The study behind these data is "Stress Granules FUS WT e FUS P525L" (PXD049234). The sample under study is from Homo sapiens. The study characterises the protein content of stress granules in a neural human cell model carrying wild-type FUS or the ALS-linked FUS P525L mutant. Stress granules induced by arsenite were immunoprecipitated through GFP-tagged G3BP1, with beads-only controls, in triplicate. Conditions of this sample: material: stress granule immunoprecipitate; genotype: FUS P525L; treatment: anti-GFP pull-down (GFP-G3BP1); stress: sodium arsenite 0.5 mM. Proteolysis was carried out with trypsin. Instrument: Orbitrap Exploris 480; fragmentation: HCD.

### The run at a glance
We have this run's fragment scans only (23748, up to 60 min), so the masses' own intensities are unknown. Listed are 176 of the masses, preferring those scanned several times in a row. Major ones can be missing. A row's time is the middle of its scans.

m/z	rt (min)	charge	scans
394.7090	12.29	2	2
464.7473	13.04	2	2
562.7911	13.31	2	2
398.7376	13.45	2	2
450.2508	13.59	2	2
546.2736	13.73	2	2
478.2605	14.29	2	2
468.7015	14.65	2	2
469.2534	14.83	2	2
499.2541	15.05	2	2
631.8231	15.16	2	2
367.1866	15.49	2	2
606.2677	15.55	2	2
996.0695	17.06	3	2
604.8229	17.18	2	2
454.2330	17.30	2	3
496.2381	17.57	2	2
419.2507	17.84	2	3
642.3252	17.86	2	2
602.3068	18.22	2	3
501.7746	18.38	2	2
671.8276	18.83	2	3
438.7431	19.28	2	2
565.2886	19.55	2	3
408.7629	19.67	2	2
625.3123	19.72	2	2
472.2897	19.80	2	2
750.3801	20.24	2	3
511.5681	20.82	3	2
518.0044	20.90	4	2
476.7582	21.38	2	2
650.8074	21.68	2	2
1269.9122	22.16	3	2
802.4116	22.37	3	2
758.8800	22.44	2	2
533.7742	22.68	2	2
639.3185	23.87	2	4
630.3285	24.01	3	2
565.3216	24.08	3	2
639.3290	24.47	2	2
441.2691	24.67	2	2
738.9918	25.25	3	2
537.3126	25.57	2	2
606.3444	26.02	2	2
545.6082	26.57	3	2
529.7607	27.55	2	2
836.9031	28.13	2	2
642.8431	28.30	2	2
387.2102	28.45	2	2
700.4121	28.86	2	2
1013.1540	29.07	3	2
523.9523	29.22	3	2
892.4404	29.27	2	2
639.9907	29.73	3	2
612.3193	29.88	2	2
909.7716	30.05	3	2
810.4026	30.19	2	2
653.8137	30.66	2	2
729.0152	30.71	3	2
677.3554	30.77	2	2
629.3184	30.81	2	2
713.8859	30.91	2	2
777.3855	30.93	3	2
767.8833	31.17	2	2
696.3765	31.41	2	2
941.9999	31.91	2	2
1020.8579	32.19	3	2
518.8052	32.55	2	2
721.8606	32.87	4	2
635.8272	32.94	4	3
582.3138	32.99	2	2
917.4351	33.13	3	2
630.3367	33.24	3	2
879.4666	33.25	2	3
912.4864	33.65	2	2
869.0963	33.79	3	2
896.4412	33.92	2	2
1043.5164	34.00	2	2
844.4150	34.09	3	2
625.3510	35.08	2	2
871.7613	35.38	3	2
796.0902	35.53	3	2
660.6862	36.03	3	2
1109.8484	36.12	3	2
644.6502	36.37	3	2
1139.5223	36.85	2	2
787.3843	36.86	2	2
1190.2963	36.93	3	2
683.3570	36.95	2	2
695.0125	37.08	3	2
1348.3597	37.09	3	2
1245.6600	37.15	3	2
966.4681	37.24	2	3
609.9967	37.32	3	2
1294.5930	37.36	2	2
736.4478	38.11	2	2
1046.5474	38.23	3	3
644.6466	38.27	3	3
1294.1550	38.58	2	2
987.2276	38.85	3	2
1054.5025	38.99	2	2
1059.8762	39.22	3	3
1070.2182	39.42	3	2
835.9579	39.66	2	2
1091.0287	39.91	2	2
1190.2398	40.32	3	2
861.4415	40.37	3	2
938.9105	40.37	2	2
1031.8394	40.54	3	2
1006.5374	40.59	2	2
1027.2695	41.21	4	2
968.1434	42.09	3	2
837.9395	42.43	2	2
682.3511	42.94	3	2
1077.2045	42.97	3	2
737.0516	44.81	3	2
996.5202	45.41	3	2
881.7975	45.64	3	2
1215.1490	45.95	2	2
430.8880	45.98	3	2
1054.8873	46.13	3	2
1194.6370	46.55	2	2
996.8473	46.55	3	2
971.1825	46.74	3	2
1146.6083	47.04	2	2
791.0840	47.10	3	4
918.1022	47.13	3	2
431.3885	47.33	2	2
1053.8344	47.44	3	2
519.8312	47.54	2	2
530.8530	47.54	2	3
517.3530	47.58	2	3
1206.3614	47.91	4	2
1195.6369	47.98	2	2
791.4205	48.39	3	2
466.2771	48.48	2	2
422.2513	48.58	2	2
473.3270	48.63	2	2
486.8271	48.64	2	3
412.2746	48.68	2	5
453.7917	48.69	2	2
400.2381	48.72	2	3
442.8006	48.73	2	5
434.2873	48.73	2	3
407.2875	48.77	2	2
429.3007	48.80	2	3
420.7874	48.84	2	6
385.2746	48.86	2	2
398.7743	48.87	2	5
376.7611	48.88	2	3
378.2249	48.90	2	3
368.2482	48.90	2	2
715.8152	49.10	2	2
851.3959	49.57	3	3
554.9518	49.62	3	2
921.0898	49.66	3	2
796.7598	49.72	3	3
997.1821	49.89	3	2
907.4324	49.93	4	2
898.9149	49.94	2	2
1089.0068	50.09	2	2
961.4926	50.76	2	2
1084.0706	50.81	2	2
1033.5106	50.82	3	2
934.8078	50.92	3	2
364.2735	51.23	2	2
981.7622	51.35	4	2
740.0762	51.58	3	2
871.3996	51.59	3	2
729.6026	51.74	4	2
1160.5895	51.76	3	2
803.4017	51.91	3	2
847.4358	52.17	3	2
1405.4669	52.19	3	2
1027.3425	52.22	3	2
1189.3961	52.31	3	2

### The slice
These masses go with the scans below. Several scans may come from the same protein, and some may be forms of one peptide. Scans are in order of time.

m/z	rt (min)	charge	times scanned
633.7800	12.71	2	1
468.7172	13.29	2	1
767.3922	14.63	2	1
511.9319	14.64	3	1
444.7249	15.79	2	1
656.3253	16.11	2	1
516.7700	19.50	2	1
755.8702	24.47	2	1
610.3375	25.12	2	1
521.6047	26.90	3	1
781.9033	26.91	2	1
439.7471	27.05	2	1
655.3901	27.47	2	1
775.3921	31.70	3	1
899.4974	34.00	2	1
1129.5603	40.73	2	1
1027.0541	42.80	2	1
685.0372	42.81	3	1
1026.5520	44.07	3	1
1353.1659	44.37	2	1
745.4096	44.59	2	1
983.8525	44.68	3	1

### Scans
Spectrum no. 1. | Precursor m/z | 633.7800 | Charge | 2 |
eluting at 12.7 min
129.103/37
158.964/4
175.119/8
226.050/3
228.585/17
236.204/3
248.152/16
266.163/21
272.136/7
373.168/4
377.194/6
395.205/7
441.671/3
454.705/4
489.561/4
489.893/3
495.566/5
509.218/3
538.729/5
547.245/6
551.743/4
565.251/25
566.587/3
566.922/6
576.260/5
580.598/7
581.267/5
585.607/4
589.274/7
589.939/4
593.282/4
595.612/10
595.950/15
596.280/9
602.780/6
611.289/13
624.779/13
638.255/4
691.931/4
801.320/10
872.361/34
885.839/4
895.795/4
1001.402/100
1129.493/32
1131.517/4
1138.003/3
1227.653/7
Ion assignments: y1 175.119, b2-H2O 248.152, b2 266.163, b3-H2O 377.194, b3 395.205, y4 509.218, y9^2 565.251, b5-H2O 611.289, p-H2O^2 624.779, y5 638.255, y6 801.320, y7 872.361, y8 1001.402, y9 1129.493
Call: HKEAYEC(+57.02)SSR
Assignment confidence: very high, 99%
From: Zinc finger CCCH domain-containing protein 7B (ZC3H7B, Q9UGR2)

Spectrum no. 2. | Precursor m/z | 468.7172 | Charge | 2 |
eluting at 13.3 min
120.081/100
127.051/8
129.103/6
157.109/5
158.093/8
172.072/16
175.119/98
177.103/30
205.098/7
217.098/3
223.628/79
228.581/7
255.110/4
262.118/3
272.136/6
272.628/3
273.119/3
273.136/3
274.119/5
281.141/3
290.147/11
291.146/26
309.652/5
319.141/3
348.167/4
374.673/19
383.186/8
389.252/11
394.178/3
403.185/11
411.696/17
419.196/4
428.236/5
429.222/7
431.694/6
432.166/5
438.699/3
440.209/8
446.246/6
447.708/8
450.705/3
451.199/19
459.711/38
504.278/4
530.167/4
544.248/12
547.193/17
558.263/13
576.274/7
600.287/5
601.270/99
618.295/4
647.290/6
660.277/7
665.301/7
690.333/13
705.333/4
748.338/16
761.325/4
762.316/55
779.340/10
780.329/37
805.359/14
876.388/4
Ion assignments: F immonium 120.081, y1-H2O 157.109, y1-NH3 158.093, b3 172.072, y1 175.119, int(GF-CO) 177.103, int(GF) 205.098, int(GGF) 262.118, y2-H2O 272.136, y4-NH3^2 272.628, y2-NH3 273.119, y4^2 281.141, y2 290.147, a4 291.146, y5^2 309.652, b4 319.141, y6-NH3^2 374.673, y6^2 383.186, y7-NH3^2 403.185, y7^2 411.696, y3-H2O 428.236, y3-NH3 429.222, y8-NH3^2 431.694, y8^2 440.209, y3 446.246, p-H2O^2 459.711, y4-NH3 544.248, y5-H2O 600.287, y5-NH3 601.270, y5 618.295, b7 647.290, y6-NH3 748.338, b8 762.316, y7-NH3 805.359
Call: GGGFGDRDR
Assignment confidence: very high, 99%
From: Probable ATP-dependent RNA helicase DDX17 (DDX17, Q92841)

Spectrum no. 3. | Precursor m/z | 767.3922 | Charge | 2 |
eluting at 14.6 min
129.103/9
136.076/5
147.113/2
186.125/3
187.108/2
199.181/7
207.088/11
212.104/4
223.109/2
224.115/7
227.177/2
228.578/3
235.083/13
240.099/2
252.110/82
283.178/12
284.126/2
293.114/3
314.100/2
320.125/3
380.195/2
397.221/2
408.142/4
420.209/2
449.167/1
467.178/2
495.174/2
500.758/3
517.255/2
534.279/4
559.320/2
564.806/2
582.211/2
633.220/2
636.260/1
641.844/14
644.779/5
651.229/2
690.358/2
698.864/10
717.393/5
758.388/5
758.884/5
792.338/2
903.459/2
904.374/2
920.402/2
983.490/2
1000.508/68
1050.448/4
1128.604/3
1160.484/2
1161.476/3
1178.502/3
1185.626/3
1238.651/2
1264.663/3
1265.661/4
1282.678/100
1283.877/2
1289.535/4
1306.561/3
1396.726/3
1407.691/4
Ion assignments: int(GK) 186.125, int(NP) 212.104, a2 224.115, b2-NH3 235.083, b2 252.110, int(PGK) 283.178, int(PGE) 284.126, int(NPGK) 397.221, y10^2 500.758, b5-NH3 517.255, b5 534.279, y5 559.320, y11^2 564.806, y13^2 641.844, y14-NH3^2 690.358, y14^2 698.864, y7 717.393, p-H2O^2 758.388, p-NH3^2 758.884, y9 903.459, y10-NH3 983.490, y10 1000.508, y11 1128.604, y12 1185.626, y13-H2O 1264.663, y13-NH3 1265.661, y13 1282.678, y14 1396.726
Call: HNPGKPGEGTPISSR
Assignment confidence: very high, 99%
From: Zinc finger CCCH domain-containing protein 7B (ZC3H7B, Q9UGR2)

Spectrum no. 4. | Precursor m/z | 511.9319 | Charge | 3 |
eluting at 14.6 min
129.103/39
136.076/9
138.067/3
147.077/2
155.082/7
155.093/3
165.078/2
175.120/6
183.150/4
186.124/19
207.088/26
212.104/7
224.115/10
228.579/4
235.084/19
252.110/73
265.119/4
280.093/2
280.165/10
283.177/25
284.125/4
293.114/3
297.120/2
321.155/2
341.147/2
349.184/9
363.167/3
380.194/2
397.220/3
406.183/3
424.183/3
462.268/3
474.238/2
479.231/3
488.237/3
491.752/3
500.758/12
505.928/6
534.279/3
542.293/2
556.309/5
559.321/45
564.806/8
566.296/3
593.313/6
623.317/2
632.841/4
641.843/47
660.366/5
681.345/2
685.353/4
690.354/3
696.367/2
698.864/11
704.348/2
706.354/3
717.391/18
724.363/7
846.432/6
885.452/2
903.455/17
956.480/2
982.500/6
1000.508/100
Same neutral mass as scan 3, at another charge and at about the same time. Shared peaks include scan 3's y5, y7, y9, y10, y10^2, y11^2, y13^2 and y14^2.
Ion assignments: int(PG) 155.082, y1 175.120, int(GK) 186.124, int(NP) 212.104, a2 224.115, b2-NH3 235.084, b2 252.110, y5^2 280.165, int(PGK) 283.177, int(PGE) 284.125, int(PGEG) 341.147, y3 349.184, int(NPGK) 397.220, b4 406.183, y4 462.268, b10-H2O^2 479.231, b10^2 488.237, y10-H2O^2 491.752, y10^2 500.758, p-H2O^3 505.928, b5 534.279, y5-NH3 542.293, y5 559.321, y11^2 564.806, int(PGKPGE) 566.296, y13-H2O^2 632.841, y13^2 641.843, y6 660.366, y14-NH3^2 690.354, y14^2 698.864, y7 717.391, y8 846.432, y9-H2O 885.452, y9 903.455, y10-H2O 982.500, y10 1000.508
Call: HNPGKPGEGTPISSR
Assignment confidence: very high, 99%
From: Zinc finger CCCH domain-containing protein 7B (ZC3H7B, Q9UGR2)

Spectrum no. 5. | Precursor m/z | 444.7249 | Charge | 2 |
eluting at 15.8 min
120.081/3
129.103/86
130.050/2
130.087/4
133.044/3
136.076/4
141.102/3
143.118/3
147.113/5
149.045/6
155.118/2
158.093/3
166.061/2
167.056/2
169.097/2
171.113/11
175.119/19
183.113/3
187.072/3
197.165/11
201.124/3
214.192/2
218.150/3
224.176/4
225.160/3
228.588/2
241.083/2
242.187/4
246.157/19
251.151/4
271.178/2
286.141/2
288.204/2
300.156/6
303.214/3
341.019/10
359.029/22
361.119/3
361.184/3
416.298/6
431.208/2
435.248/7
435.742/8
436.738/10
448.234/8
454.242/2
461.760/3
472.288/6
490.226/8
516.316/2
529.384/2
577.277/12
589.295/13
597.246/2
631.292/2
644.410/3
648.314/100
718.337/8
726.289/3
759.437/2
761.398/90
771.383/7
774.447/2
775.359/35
Ion assignments: a2 143.118, y1-NH3 158.093, b2 171.113, y1 175.119, y2 246.157, int(GEV) 286.141, b3 300.156, y3 361.184, y4 490.226, y5 589.295, y6 718.337, y7 775.359
Call: LGEVEDAR
Assignment confidence: very high, 99%
From: Rhomboid domain-containing protein 2 (RHBDD2, Q6NTF9)

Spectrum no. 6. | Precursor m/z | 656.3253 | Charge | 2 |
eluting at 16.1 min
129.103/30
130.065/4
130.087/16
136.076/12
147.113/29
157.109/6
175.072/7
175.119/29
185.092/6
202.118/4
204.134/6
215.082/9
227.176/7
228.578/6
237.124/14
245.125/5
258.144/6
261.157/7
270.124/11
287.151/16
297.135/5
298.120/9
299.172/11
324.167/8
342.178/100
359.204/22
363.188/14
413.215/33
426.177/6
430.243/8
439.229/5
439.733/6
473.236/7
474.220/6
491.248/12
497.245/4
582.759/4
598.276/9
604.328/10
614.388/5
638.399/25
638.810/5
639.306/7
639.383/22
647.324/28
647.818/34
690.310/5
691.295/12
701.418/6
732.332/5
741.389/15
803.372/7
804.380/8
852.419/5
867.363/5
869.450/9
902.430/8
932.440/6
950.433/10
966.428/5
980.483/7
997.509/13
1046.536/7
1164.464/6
Ion assignments: y1-H2O 129.103, y1-NH3 130.087, y1 147.113, y2-H2O 258.144, a2 287.151, b2-H2O 297.135, b2-NH3 298.120, y3 363.188, b3-NH3 426.177, y4-H2O 473.236, y4-NH3 474.220, y4 491.248, y5 604.328, p-H2O^2 647.324, p-NH3^2 647.818, b5-H2O 690.310, b5-NH3 691.295, y6 741.389, b6-NH3 804.380, y7-NH3 852.419, y7 869.450, b7-NH3 932.440, y8-NH3 980.483, y8 997.509
Call: QWQQHIQSEK
Assignment confidence: very high, 99%
From: Zinc finger CCCH domain-containing protein 7B (ZC3H7B, Q9UGR2)

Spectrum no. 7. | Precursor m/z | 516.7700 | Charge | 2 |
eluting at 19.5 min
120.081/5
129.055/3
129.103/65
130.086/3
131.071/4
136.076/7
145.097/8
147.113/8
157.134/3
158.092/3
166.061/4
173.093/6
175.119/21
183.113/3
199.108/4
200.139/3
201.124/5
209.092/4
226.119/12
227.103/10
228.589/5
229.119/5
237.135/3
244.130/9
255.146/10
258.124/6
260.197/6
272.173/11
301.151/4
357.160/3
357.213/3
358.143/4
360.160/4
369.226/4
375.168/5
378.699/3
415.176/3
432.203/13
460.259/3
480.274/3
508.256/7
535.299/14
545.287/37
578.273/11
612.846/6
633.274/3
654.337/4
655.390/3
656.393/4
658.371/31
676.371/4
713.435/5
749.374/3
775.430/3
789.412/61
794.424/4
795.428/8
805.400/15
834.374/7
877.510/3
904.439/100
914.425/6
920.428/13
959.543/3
Ion assignments: y1-NH3 158.092, y1 175.119, b2-H2O 226.119, b2-NH3 227.103, b2 244.130, y2-NH3 255.146, y2 272.173, b3-H2O 357.160, b3-NH3 358.143, int(DML) 360.160, b3 375.168, y3-NH3 415.176, y3 432.203, p-NH3^2 508.256, y4 545.287, y5 658.371, y6 789.412, y7 904.439
Call: KDMLLC(+57.02)PR
Assignment confidence: very high, 99%
From: Zinc finger CCCH domain-containing protein 7B (ZC3H7B, Q9UGR2)

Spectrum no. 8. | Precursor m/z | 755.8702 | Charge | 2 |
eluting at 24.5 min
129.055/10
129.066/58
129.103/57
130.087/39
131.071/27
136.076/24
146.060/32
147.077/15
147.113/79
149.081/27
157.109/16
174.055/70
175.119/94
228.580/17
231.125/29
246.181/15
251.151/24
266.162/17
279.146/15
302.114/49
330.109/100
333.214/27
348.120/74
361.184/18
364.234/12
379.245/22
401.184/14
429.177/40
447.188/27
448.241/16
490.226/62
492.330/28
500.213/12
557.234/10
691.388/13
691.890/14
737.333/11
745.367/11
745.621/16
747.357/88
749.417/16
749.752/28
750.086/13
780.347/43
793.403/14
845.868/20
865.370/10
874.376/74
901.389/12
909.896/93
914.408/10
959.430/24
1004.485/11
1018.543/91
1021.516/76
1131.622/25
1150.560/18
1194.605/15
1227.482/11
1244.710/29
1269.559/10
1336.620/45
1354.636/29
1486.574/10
Ion assignments: Y immonium 136.076, y1-H2O 157.109, y1 175.119, y3 361.184, y4 490.226, p-NH3^2 747.357, b6 793.403, b8-NH3 1004.485, b8 1021.516, b9 1150.560, y10 1194.605, b11 1336.620, y11 1354.636
Call: RC(+57.02)TYLVLDEADR
Assignment confidence: very high, 99%
From: Probable ATP-dependent RNA helicase DDX17 (DDX17, Q92841)

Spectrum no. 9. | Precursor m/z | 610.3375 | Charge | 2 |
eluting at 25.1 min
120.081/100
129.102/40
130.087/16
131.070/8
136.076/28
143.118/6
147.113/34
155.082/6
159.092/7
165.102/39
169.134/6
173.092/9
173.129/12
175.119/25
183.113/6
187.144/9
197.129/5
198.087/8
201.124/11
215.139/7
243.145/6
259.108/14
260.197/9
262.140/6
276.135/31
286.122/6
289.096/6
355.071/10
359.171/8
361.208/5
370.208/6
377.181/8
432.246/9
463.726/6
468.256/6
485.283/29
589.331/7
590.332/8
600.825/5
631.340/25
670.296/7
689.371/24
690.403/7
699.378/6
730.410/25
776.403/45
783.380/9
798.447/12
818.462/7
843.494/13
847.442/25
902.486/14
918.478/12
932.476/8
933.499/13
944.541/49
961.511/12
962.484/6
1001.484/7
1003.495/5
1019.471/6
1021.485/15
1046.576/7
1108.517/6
Ion assignments: F immonium 120.081, y1-H2O 129.102, y1-NH3 130.087, y1 147.113, b2-NH3 259.108, y2 262.140, b2 276.135, b3-H2O 359.171, y3 361.208, int(VAQA) 370.208, b3 377.181, y4 432.246, b5 589.331, y6 631.340, y7 730.410, y8 843.494, y9 944.541
Call: FQTLVAQAVDK
Assignment confidence: very high, 99%
From: Putative nucleotidyltransferase MAB21L1 (MAB21L1, Q13394) (or a close relative)

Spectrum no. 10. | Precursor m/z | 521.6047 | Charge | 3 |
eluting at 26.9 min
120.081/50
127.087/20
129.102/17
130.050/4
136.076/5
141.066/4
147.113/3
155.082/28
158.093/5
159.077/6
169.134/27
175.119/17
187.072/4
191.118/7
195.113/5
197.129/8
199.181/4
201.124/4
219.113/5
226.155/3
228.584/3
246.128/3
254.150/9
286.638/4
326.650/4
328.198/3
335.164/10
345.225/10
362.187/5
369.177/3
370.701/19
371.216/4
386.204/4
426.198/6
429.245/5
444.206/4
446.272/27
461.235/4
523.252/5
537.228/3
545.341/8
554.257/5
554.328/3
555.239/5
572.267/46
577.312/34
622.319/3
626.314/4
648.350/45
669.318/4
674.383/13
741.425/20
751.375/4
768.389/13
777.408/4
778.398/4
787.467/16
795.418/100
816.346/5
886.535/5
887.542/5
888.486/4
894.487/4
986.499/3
Ion assignments: F immonium 120.081, y1-NH3 158.093, a2 159.077, int(PV-CO) 169.134, y1 175.119, b2 187.072, int(FA-CO) 191.118, int(PV) 197.129, int(FA) 219.113, b5^2 286.638, b6-NH3^2 326.650, y3-NH3 328.198, b6^2 335.164, y3 345.225, int(KEQ) 386.204, b4-H2O 426.198, y4-NH3 429.245, b4 444.206, y4 446.272, b5-H2O 554.257, b5-NH3 555.239, b5 572.267, y5 577.312, y6 648.350, b6 669.318, b7 768.389, y7-H2O 777.408, y7-NH3 778.398, y7 795.418, y8 894.487, b9 986.499
Call: GEKEQPVFAMTGLR
Assignment confidence: very high, 99%
From: Acylglycerol kinase, mitochondrial (AGK, Q53H12)

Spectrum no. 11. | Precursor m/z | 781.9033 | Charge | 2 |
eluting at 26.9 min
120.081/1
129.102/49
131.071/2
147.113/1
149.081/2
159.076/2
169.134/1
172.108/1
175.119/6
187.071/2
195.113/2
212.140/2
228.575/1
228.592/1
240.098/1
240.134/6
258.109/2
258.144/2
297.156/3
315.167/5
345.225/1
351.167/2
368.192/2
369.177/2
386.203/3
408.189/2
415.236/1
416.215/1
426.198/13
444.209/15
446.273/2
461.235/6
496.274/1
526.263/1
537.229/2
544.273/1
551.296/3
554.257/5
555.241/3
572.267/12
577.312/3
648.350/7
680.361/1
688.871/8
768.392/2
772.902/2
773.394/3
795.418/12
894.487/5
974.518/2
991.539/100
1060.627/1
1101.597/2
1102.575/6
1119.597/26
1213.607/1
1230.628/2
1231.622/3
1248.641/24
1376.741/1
The same neutral mass as scan 10, at another charge and at about the same time. Recurring here: scan 10's b7, y1, y3, y4, y5, y6, y7 and y8.
Ion assignments: F immonium 120.081, a2 159.076, y1 175.119, b2 187.071, int(EQ-H2O) 240.098, int(EK-H2O) 240.134, int(EQ) 258.109, int(EK) 258.144, b3-H2O 297.156, b3 315.167, y3 345.225, int(KEQ-H2O) 368.192, int(KEQ) 386.203, int(PVFA) 415.236, a4 416.215, b4-H2O 426.198, b4 444.209, y4 446.273, y9^2 496.274, a5 544.273, y10-H2O^2 551.296, b5-H2O 554.257, b5-NH3 555.241, b5 572.267, y5 577.312, y6 648.350, y12-NH3^2 680.361, y12^2 688.871, b7 768.392, p-H2O^2 772.902, p-NH3^2 773.394, y7 795.418, y8 894.487, y9-NH3 974.518, y9 991.539, y10-H2O 1101.597, y10-NH3 1102.575, y10 1119.597, y11-H2O 1230.628, y11-NH3 1231.622, y11 1248.641, y12 1376.741
Call: GEKEQPVFAMTGLR
Assignment confidence: very high, 99%
From: Acylglycerol kinase, mitochondrial (AGK, Q53H12)

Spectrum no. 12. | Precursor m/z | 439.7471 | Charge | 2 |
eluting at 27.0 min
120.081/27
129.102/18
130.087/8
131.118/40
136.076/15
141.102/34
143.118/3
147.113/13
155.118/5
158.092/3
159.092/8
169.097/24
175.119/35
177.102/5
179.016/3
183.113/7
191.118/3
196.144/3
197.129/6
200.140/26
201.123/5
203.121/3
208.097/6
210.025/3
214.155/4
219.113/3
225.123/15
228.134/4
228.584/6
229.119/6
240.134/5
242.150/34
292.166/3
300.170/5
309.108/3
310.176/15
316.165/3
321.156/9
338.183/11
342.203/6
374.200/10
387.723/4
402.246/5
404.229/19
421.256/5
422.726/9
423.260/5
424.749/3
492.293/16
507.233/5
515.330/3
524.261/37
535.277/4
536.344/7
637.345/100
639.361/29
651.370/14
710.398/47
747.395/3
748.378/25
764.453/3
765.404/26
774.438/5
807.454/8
Ion assignments: F immonium 120.081, a2 141.102, y1-NH3 158.092, b2 169.097, y1 175.119, b3 240.134, int(PAF) 316.165, y7^2 404.229, y3 421.256, y4 492.293, y5 639.361, y6 710.398, y7 807.454
Call: APAFAFVR
Assignment confidence: very high, 99%
From: Up-regulator of cell proliferation (URGCP, Q8TCY9)

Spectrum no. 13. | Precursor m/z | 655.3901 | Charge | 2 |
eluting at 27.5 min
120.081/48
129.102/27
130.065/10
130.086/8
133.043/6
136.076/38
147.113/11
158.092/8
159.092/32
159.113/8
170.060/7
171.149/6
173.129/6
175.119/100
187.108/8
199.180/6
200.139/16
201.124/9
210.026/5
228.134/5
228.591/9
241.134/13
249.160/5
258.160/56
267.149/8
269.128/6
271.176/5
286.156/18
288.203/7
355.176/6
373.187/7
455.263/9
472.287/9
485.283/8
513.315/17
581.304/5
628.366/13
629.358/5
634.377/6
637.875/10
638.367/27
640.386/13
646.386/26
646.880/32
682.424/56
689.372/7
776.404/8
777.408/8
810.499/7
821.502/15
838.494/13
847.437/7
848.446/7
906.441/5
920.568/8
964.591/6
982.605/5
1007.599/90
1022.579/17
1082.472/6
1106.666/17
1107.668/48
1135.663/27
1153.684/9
Ion assignments: y1-NH3 158.092, W immonium 159.092, int(VS-CO) 159.113, int(SI-CO) 173.129, y1 175.119, int(VS) 187.108, int(SI) 201.124, a2 258.160, y2-NH3 271.176, b2 286.156, y2 288.203, b3-H2O 355.176, b3 373.187, y4-NH3 455.263, y4 472.287, p-H2O^2 646.386, p-NH3^2 646.880, y6 682.424, a7 810.499, y7-NH3 821.502, b7 838.494, y8-NH3 920.568, y9-NH3 1007.599, b9 1022.579, y10-NH3 1106.666, a10 1107.668, b10 1135.663
Call: WVSVRPLPSIR
Assignment confidence: very high, 99%
From: Zinc finger CCCH domain-containing protein 7B (ZC3H7B, Q9UGR2)

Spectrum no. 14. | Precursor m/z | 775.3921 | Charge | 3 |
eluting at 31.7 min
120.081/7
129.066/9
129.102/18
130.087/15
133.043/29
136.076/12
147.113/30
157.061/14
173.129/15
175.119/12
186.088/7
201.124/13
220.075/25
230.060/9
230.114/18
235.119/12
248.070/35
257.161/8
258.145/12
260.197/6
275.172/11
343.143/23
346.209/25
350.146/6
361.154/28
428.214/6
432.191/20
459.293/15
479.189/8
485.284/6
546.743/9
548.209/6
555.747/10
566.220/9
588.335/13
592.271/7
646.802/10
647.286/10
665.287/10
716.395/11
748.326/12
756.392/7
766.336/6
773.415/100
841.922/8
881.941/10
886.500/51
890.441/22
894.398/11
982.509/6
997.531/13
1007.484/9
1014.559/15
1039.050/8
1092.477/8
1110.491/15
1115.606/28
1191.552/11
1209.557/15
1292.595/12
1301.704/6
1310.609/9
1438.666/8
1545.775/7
Ion assignments: y1-H2O 129.102, y1-NH3 130.087, a1 133.043, y1 147.113, int(SL-CO) 173.129, int(GQ) 186.088, int(SL) 201.124, a2 220.075, b2-H2O 230.060, int(TQ) 230.114, int(PH) 235.119, b2 248.070, y2-H2O 257.161, y2-NH3 258.145, y2 275.172, b3-H2O 343.143, y3 346.209, int(PHD) 350.146, b3 361.154, int(LGQE) 428.214, b4 432.191, y4 459.293, int(PHDE) 479.189, b10-H2O^2 546.743, b10^2 555.747, int(PHDES) 566.220, y5 588.335, b12-H2O^2 646.802, int(PHDESV) 665.287, y6 716.395, y7-NH3 756.392, y7 773.415, y15^2 841.922, y16-NH3^2 881.941, y8 886.500, y16^2 890.441, y18^2 982.509, y9-NH3 997.531, y9 1014.559, y19^2 1039.050, b10-H2O 1092.477, b10 1110.491, y10 1115.606, b11-H2O 1191.552, b11 1209.557, b12-H2O 1292.595, y12 1301.704, b12 1310.609, b13 1438.666, y14 1545.775
Call: C(+57.02)SLALPHDESVTQLGQELAQK
Assignment confidence: very high, 99%
From: Zinc finger CCCH domain-containing protein 7B (ZC3H7B, Q9UGR2)

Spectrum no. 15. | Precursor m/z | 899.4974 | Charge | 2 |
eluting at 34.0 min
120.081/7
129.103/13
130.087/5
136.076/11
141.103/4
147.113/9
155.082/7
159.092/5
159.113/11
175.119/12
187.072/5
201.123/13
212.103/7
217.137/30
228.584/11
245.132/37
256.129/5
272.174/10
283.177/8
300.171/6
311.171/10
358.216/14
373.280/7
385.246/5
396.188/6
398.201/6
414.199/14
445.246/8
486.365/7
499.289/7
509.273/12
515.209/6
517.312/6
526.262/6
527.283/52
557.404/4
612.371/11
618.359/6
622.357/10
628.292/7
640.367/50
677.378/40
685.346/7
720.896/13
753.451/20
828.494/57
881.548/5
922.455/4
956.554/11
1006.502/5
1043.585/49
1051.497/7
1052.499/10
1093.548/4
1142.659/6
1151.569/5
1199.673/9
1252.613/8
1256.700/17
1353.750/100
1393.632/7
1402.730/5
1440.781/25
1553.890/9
Ion assignments: int(PG) 155.082, y1 175.119, int(LS) 201.123, int(PGG) 212.103, a2 217.137, b2 245.132, int(PGGV) 311.171, b3 358.216, int(PGGVS) 398.201, b4 445.246, y5 517.312, int(PGGVSQ) 526.262, y6 618.359, y14^2 677.378, y15^2 720.896, y8 828.494, y9 956.554, y10 1043.585, y11 1142.659, y12 1199.673, y13 1256.700, y14 1353.750, y15 1440.781
Call: MLLSPGGVSQPLTASLAR
Assignment confidence: very high, 99%
From: Coiled-coil domain-containing protein 137 (CCDC137, Q6PK04)

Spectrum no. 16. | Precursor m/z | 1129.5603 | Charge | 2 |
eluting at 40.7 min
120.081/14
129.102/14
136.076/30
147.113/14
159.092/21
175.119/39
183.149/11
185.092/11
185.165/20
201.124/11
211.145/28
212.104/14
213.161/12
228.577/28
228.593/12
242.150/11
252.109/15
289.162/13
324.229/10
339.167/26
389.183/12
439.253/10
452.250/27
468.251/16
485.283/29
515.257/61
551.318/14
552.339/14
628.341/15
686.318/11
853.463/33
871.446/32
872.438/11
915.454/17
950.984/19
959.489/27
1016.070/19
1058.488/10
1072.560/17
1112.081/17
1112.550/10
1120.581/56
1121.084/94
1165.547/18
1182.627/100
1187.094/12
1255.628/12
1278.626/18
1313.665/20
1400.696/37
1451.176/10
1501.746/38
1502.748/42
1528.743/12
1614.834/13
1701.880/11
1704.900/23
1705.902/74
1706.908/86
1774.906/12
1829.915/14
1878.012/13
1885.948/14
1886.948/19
Ion assignments: W immonium 159.092, y1 175.119, y2 289.162, y4 515.257, y5 628.341, y7 871.446, b11-H2O 1058.488, y10 1182.627, y11 1313.665, y12 1400.696, y13 1501.746, y13 isotope 1502.748, y14 1614.834, y17 1885.948, y17 isotope 1886.948
Call: GDLSPSSLTSMPTLGWLPENR
Assignment confidence: very high, 99%
From: Microtubule organization protein AKNA (AKNA, Q7Z591)

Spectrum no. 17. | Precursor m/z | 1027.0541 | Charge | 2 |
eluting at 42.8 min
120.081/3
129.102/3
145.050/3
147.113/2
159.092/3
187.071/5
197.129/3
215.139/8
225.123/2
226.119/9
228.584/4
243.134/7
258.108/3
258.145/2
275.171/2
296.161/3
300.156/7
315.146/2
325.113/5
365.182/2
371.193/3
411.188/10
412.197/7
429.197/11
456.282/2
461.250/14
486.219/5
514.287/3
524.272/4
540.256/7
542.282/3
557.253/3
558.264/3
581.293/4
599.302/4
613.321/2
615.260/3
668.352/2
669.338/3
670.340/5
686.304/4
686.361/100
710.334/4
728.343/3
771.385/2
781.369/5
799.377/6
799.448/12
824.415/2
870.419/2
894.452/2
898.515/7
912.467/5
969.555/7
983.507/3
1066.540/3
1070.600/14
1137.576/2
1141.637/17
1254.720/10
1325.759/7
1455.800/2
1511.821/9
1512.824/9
Ion assignments: y1-H2O 129.102, y1 147.113, W immonium 159.092, int(AD) 187.071, a2 215.139, b2-H2O 225.123, int(PQ) 226.119, b2 243.134, int(GEA) 258.108, y2-NH3 258.145, y2 275.171, b3-H2O 296.161, int(IAD) 300.156, int(QW) 315.146, int(LGEA) 371.193, b4-H2O 411.188, int(PQW) 412.197, b4 429.197, y3 461.250, a5 514.287, b5-H2O 524.272, int(PQWQ) 540.256, b5 542.282, b6-H2O 581.293, b6 599.302, y5-NH3 669.338, y5 686.361, b7-H2O 710.334, b7 728.343, a8 771.385, b8-H2O 781.369, b8 799.377, y6 799.448, b9-H2O 894.452, y7 898.515, b9 912.467, y8 969.555, b10 983.507, b11-H2O 1066.540, y9 1070.600, b12-H2O 1137.576, y10 1141.637, y11 1254.720, y12 1325.759, y14 1511.821, y14 isotope 1512.824
Call: EIADLGEALATAVIPQWQK
Assignment confidence: very high, 99%
From: Alanine--tRNA ligase, cytoplasmic (AARS1, P49588)

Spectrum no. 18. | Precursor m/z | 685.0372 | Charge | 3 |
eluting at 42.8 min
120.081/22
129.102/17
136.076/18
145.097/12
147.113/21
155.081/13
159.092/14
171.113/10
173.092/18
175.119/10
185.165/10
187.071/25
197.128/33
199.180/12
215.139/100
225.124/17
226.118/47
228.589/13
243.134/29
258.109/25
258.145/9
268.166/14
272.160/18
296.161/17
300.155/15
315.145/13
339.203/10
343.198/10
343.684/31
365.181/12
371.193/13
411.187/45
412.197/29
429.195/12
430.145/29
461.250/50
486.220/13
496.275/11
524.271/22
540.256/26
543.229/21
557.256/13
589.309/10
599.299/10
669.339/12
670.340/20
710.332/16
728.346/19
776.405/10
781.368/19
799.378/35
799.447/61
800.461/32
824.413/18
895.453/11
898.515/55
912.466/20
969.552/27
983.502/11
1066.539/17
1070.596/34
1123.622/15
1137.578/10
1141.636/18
Same neutral mass as scan 17, at another charge and at about the same time. Shared peaks include that scan's b10, y1, y3, y6, y7, y8, y9 and y10.
Ion assignments: y1-H2O 129.102, int(AT-CO) 145.097, y1 147.113, int(AT-H2O) 155.081, W immonium 159.092, int(LG) 171.113, int(AT) 173.092, int(AD) 187.071, a2 215.139, b2-H2O 225.124, int(PQ) 226.118, b2 243.134, int(GEA) 258.109, y2-NH3 258.145, int(TAV) 272.160, b3-H2O 296.161, int(IAD) 300.155, int(QW) 315.145, int(IPQ) 339.203, int(ATAV) 343.198, y5^2 343.684, int(LGEA) 371.193, b4-H2O 411.187, int(PQW) 412.197, b4 429.195, y3 461.250, b5-H2O 524.271, int(PQWQ) 540.256, y4 589.309, b6 599.299, y5-NH3 669.339, b7-H2O 710.332, b7 728.346, b8-H2O 781.368, b8 799.378, y6 799.447, y7 898.515, b9 912.466, y8 969.552, b10 983.502, b11-H2O 1066.539, y9 1070.596, y10-H2O 1123.622, b12-H2O 1137.578, y10 1141.636
Call: EIADLGEALATAVIPQWQK
Assignment confidence: very high, 99%
From: Alanine--tRNA ligase, cytoplasmic (AARS1, P49588)

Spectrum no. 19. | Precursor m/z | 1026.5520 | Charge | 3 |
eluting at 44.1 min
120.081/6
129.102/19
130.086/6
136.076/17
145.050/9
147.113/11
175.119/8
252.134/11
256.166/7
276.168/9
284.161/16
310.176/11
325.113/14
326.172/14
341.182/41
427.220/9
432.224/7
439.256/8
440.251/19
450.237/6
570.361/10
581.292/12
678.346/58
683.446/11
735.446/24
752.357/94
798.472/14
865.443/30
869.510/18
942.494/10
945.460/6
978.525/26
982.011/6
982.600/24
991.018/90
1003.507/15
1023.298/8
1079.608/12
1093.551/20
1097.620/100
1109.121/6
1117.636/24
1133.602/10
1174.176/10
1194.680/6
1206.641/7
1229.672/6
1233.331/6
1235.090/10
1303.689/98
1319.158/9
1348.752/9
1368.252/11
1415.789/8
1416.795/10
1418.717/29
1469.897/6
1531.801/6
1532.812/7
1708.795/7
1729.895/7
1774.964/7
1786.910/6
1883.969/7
Ion assignments: Y immonium 136.076, y1 175.119, int(PPG) 252.134, int(LAA) 256.166, y2 276.168, int(LDP) 326.172, int(PTLD) 427.220, int(LDPL) 439.256, int(PPGPT) 450.237, b6 570.361, int(PGPTLD) 581.292, b7 683.446, y6 752.357, b8 798.472, y7 865.443, b9 869.510, y17^2 942.494, y8 978.525, y18-H2O^2 982.011, b10 982.600, y18^2 991.018, b11-H2O 1079.608, y9 1093.551, b11 1097.620, b12 1194.680, y10 1206.641, y11 1303.689, b14 1348.752, y12 1418.717, y13 1531.801, y13 isotope 1532.812, y15 1729.895, b18 1774.964, y16 1786.910, y17 1883.969
Call: KLAASVLDALDPPGPTLDPLDLLPYSETR
Assignment confidence: very high, 99%
From: Zinc finger CCCH domain-containing protein 7B (ZC3H7B, Q9UGR2)

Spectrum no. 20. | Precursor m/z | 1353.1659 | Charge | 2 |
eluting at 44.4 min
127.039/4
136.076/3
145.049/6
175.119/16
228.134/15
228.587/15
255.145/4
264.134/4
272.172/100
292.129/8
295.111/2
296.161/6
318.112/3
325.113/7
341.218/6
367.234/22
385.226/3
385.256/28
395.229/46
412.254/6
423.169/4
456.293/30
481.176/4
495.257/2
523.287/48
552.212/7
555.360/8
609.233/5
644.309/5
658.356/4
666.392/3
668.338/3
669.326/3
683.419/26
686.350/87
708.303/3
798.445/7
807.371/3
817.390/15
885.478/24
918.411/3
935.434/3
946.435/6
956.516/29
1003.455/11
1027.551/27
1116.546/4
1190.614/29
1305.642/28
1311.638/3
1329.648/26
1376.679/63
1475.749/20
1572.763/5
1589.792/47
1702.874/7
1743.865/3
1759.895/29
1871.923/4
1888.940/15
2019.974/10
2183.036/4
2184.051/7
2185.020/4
Ion assignments: Y immonium 136.076, y1 175.119, int(VQ) 228.134, y2-NH3 255.145, int(QY-CO) 264.134, y2 272.172, int(QY) 292.129, int(YM) 295.111, b3 296.161, int(MEG) 318.112, int(LVQ) 341.218, a4 367.234, y3 385.256, b4 395.229, int(ALVQ) 412.254, int(QYM) 423.169, y4 456.293, int(YMEG) 481.176, b5 523.287, int(QYME) 552.212, y5 555.360, a6 658.356, y6-NH3 666.392, b6-H2O 668.338, b6-NH3 669.326, y6 683.419, b6 686.350, y7 798.445, b7 817.390, y8 885.478, b8 946.435, y9 956.516, b9 1003.455, y10 1027.551, b10 1116.546, y11 1190.614, y12 1305.642, b12-H2O 1311.638, b12 1329.648, y13 1376.679, y14 1475.749, y15-NH3 1572.763, y15 1589.792, y16 1702.874, y17 1759.895, y18-NH3 1871.923, y18 1888.940, y19 2019.974, y20 2183.036, y20 isotope 2184.051
Call: (-17.03)-QALVQYMEGLNVADYAASDQVALPR
Assignment confidence: very high, 99%
From: Zinc finger CCCH domain-containing protein 7B (ZC3H7B, Q9UGR2)

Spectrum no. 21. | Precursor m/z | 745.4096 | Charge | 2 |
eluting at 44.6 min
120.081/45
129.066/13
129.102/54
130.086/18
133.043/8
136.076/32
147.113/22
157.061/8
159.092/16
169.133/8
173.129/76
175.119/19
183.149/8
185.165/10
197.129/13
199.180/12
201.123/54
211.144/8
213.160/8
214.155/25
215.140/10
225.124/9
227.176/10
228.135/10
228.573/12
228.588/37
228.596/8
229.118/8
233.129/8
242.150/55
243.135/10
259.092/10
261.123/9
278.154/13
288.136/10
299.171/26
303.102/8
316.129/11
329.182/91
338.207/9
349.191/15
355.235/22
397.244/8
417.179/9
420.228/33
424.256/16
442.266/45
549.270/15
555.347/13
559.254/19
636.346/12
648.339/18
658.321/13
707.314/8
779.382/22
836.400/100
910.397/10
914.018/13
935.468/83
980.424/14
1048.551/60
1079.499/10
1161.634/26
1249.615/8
Ion assignments: y1-H2O 129.102, y1-NH3 130.086, y1 147.113, a2 173.129, int(LV-CO) 185.165, int(LL-CO) 199.180, b2 201.123, int(LV) 213.160, int(LQ-CO) 214.155, int(LL) 227.176, int(VE) 229.118, int(LQ) 242.150, y2 278.154, int(VGM) 288.136, b3 329.182, y3 349.191, int(LQL) 355.235, int(GMVE) 417.179, y4 420.228, b4-H2O 424.256, b4 442.266, y5 549.270, b5 555.347, y12-H2O^2 636.346, y6 648.339, y7 779.382, y8 836.400, y9 935.468, y10 1048.551, y11 1161.634
Call: SLQLLVGMVEAAMK
Assignment confidence: very high, 99%
From: Tetratricopeptide repeat protein 28 (TTC28, Q96AY4)

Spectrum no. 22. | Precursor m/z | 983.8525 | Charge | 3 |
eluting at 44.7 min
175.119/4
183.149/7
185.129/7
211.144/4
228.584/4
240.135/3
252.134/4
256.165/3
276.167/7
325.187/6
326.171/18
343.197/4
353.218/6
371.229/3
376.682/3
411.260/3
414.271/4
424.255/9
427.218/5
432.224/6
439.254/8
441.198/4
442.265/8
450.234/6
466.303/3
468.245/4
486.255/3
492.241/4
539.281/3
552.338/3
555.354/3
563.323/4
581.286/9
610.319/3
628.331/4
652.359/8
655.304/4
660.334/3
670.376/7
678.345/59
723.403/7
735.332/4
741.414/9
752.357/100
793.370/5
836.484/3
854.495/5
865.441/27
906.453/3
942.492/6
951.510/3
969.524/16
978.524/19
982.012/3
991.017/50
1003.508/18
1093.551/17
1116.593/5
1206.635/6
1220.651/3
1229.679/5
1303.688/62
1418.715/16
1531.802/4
Compared with scan 19, this peptide measures about 128.10 Da lighter. Recurring here: that scan's y8, y9, y10, y11, y12, y13, y17^2 and y18^2. Shifted by that mass: scan 19's b6 to 442.265 (b5 here), b7 to 555.354 (b6 here), b8 to 670.376 (b7 here), b9 to 741.414 (b8 here), b10 to 854.495 (b9 here).
Ion assignments: y1 175.119, int(PL-CO) 183.149, b2 185.129, int(PL) 211.144, int(PPG) 252.134, b3 256.165, y2 276.167, b4-H2O 325.187, int(LDP) 326.171, b4 343.197, int(ASVL) 371.229, y6^2 376.682, a5 414.271, b5-H2O 424.255, int(PTLD) 427.218, int(LDPL) 439.254, int(DPLD) 441.198, b5 442.265, int(PPGPT) 450.234, y4 492.241, int(PLDLL) 552.338, b6 555.354, y5 655.304, b7 670.376, b8-H2O 723.403, y6-NH3 735.332, b8 741.414, y6 752.357, b9-H2O 836.484, b9 854.495, y7 865.441, y17^2 942.492, b10-H2O 951.510, b10 969.524, y8 978.524, y18-H2O^2 982.012, y18^2 991.017, y9 1093.551, y10 1206.635, b13 1220.651, y11 1303.688, y12 1418.715, y13 1531.802
Call: LAASVLDALDPPGPTLDPLDLLPYSETR
Assignment confidence: very high, 99%
From: Zinc finger CCCH domain-containing protein 7B (ZC3H7B, Q9UGR2)

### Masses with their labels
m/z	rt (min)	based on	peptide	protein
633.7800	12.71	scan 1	HKEAYEC(+57.02)SSR	ZC3H7B
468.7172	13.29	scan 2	GGGFGDRDR	DDX17
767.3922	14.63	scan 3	HNPGKPGEGTPISSR	ZC3H7B
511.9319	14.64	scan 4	HNPGKPGEGTPISSR	ZC3H7B
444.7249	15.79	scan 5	LGEVEDAR	RHBDD2
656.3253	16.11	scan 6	QWQQHIQSEK	ZC3H7B
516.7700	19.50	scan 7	KDMLLC(+57.02)PR	ZC3H7B
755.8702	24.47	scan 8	RC(+57.02)TYLVLDEADR	DDX17
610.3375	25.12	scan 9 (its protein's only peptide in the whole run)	FQTLVAQAVDK	MAB21L1 (or a close relative) (rests on one peptide)
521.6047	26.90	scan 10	GEKEQPVFAMTGLR	AGK
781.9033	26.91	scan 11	GEKEQPVFAMTGLR	AGK
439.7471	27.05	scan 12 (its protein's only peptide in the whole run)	APAFAFVR	URGCP (rests on one peptide)
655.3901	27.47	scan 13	WVSVRPLPSIR	ZC3H7B
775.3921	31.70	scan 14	C(+57.02)SLALPHDESVTQLGQELAQK	ZC3H7B
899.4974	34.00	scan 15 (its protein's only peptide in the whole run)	MLLSPGGVSQPLTASLAR	CCDC137 (rests on one peptide)
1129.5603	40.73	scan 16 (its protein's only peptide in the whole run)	GDLSPSSLTSMPTLGWLPENR	AKNA (rests on one peptide)
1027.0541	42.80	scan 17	EIADLGEALATAVIPQWQK	AARS1
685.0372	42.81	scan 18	EIADLGEALATAVIPQWQK	AARS1
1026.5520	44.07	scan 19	KLAASVLDALDPPGPTLDPLDLLPYSETR	ZC3H7B
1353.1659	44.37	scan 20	(-17.03)-QALVQYMEGLNVADYAASDQVALPR	ZC3H7B
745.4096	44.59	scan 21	SLQLLVGMVEAAMK	TTC28
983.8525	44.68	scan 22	LAASVLDALDPPGPTLDPLDLLPYSETR	ZC3H7B

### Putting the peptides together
- Scans 1, 3, 4, 6, 7, 13, 14, 19, 20 and 22: 9 peptides of Zinc finger CCCH domain-containing protein 7B (ZC3H7B, Q9UGR2). These scans cover residues 54-78, 132-162, 330-358, 741-751, 809-823, 856-865 and 935-942 of its 977 residues.
- Scans 2 and 8: 2 peptides of Probable ATP-dependent RNA helicase DDX17 (DDX17, Q92841). These scans cover residues 82-90 and 318-329 of its 729 residues.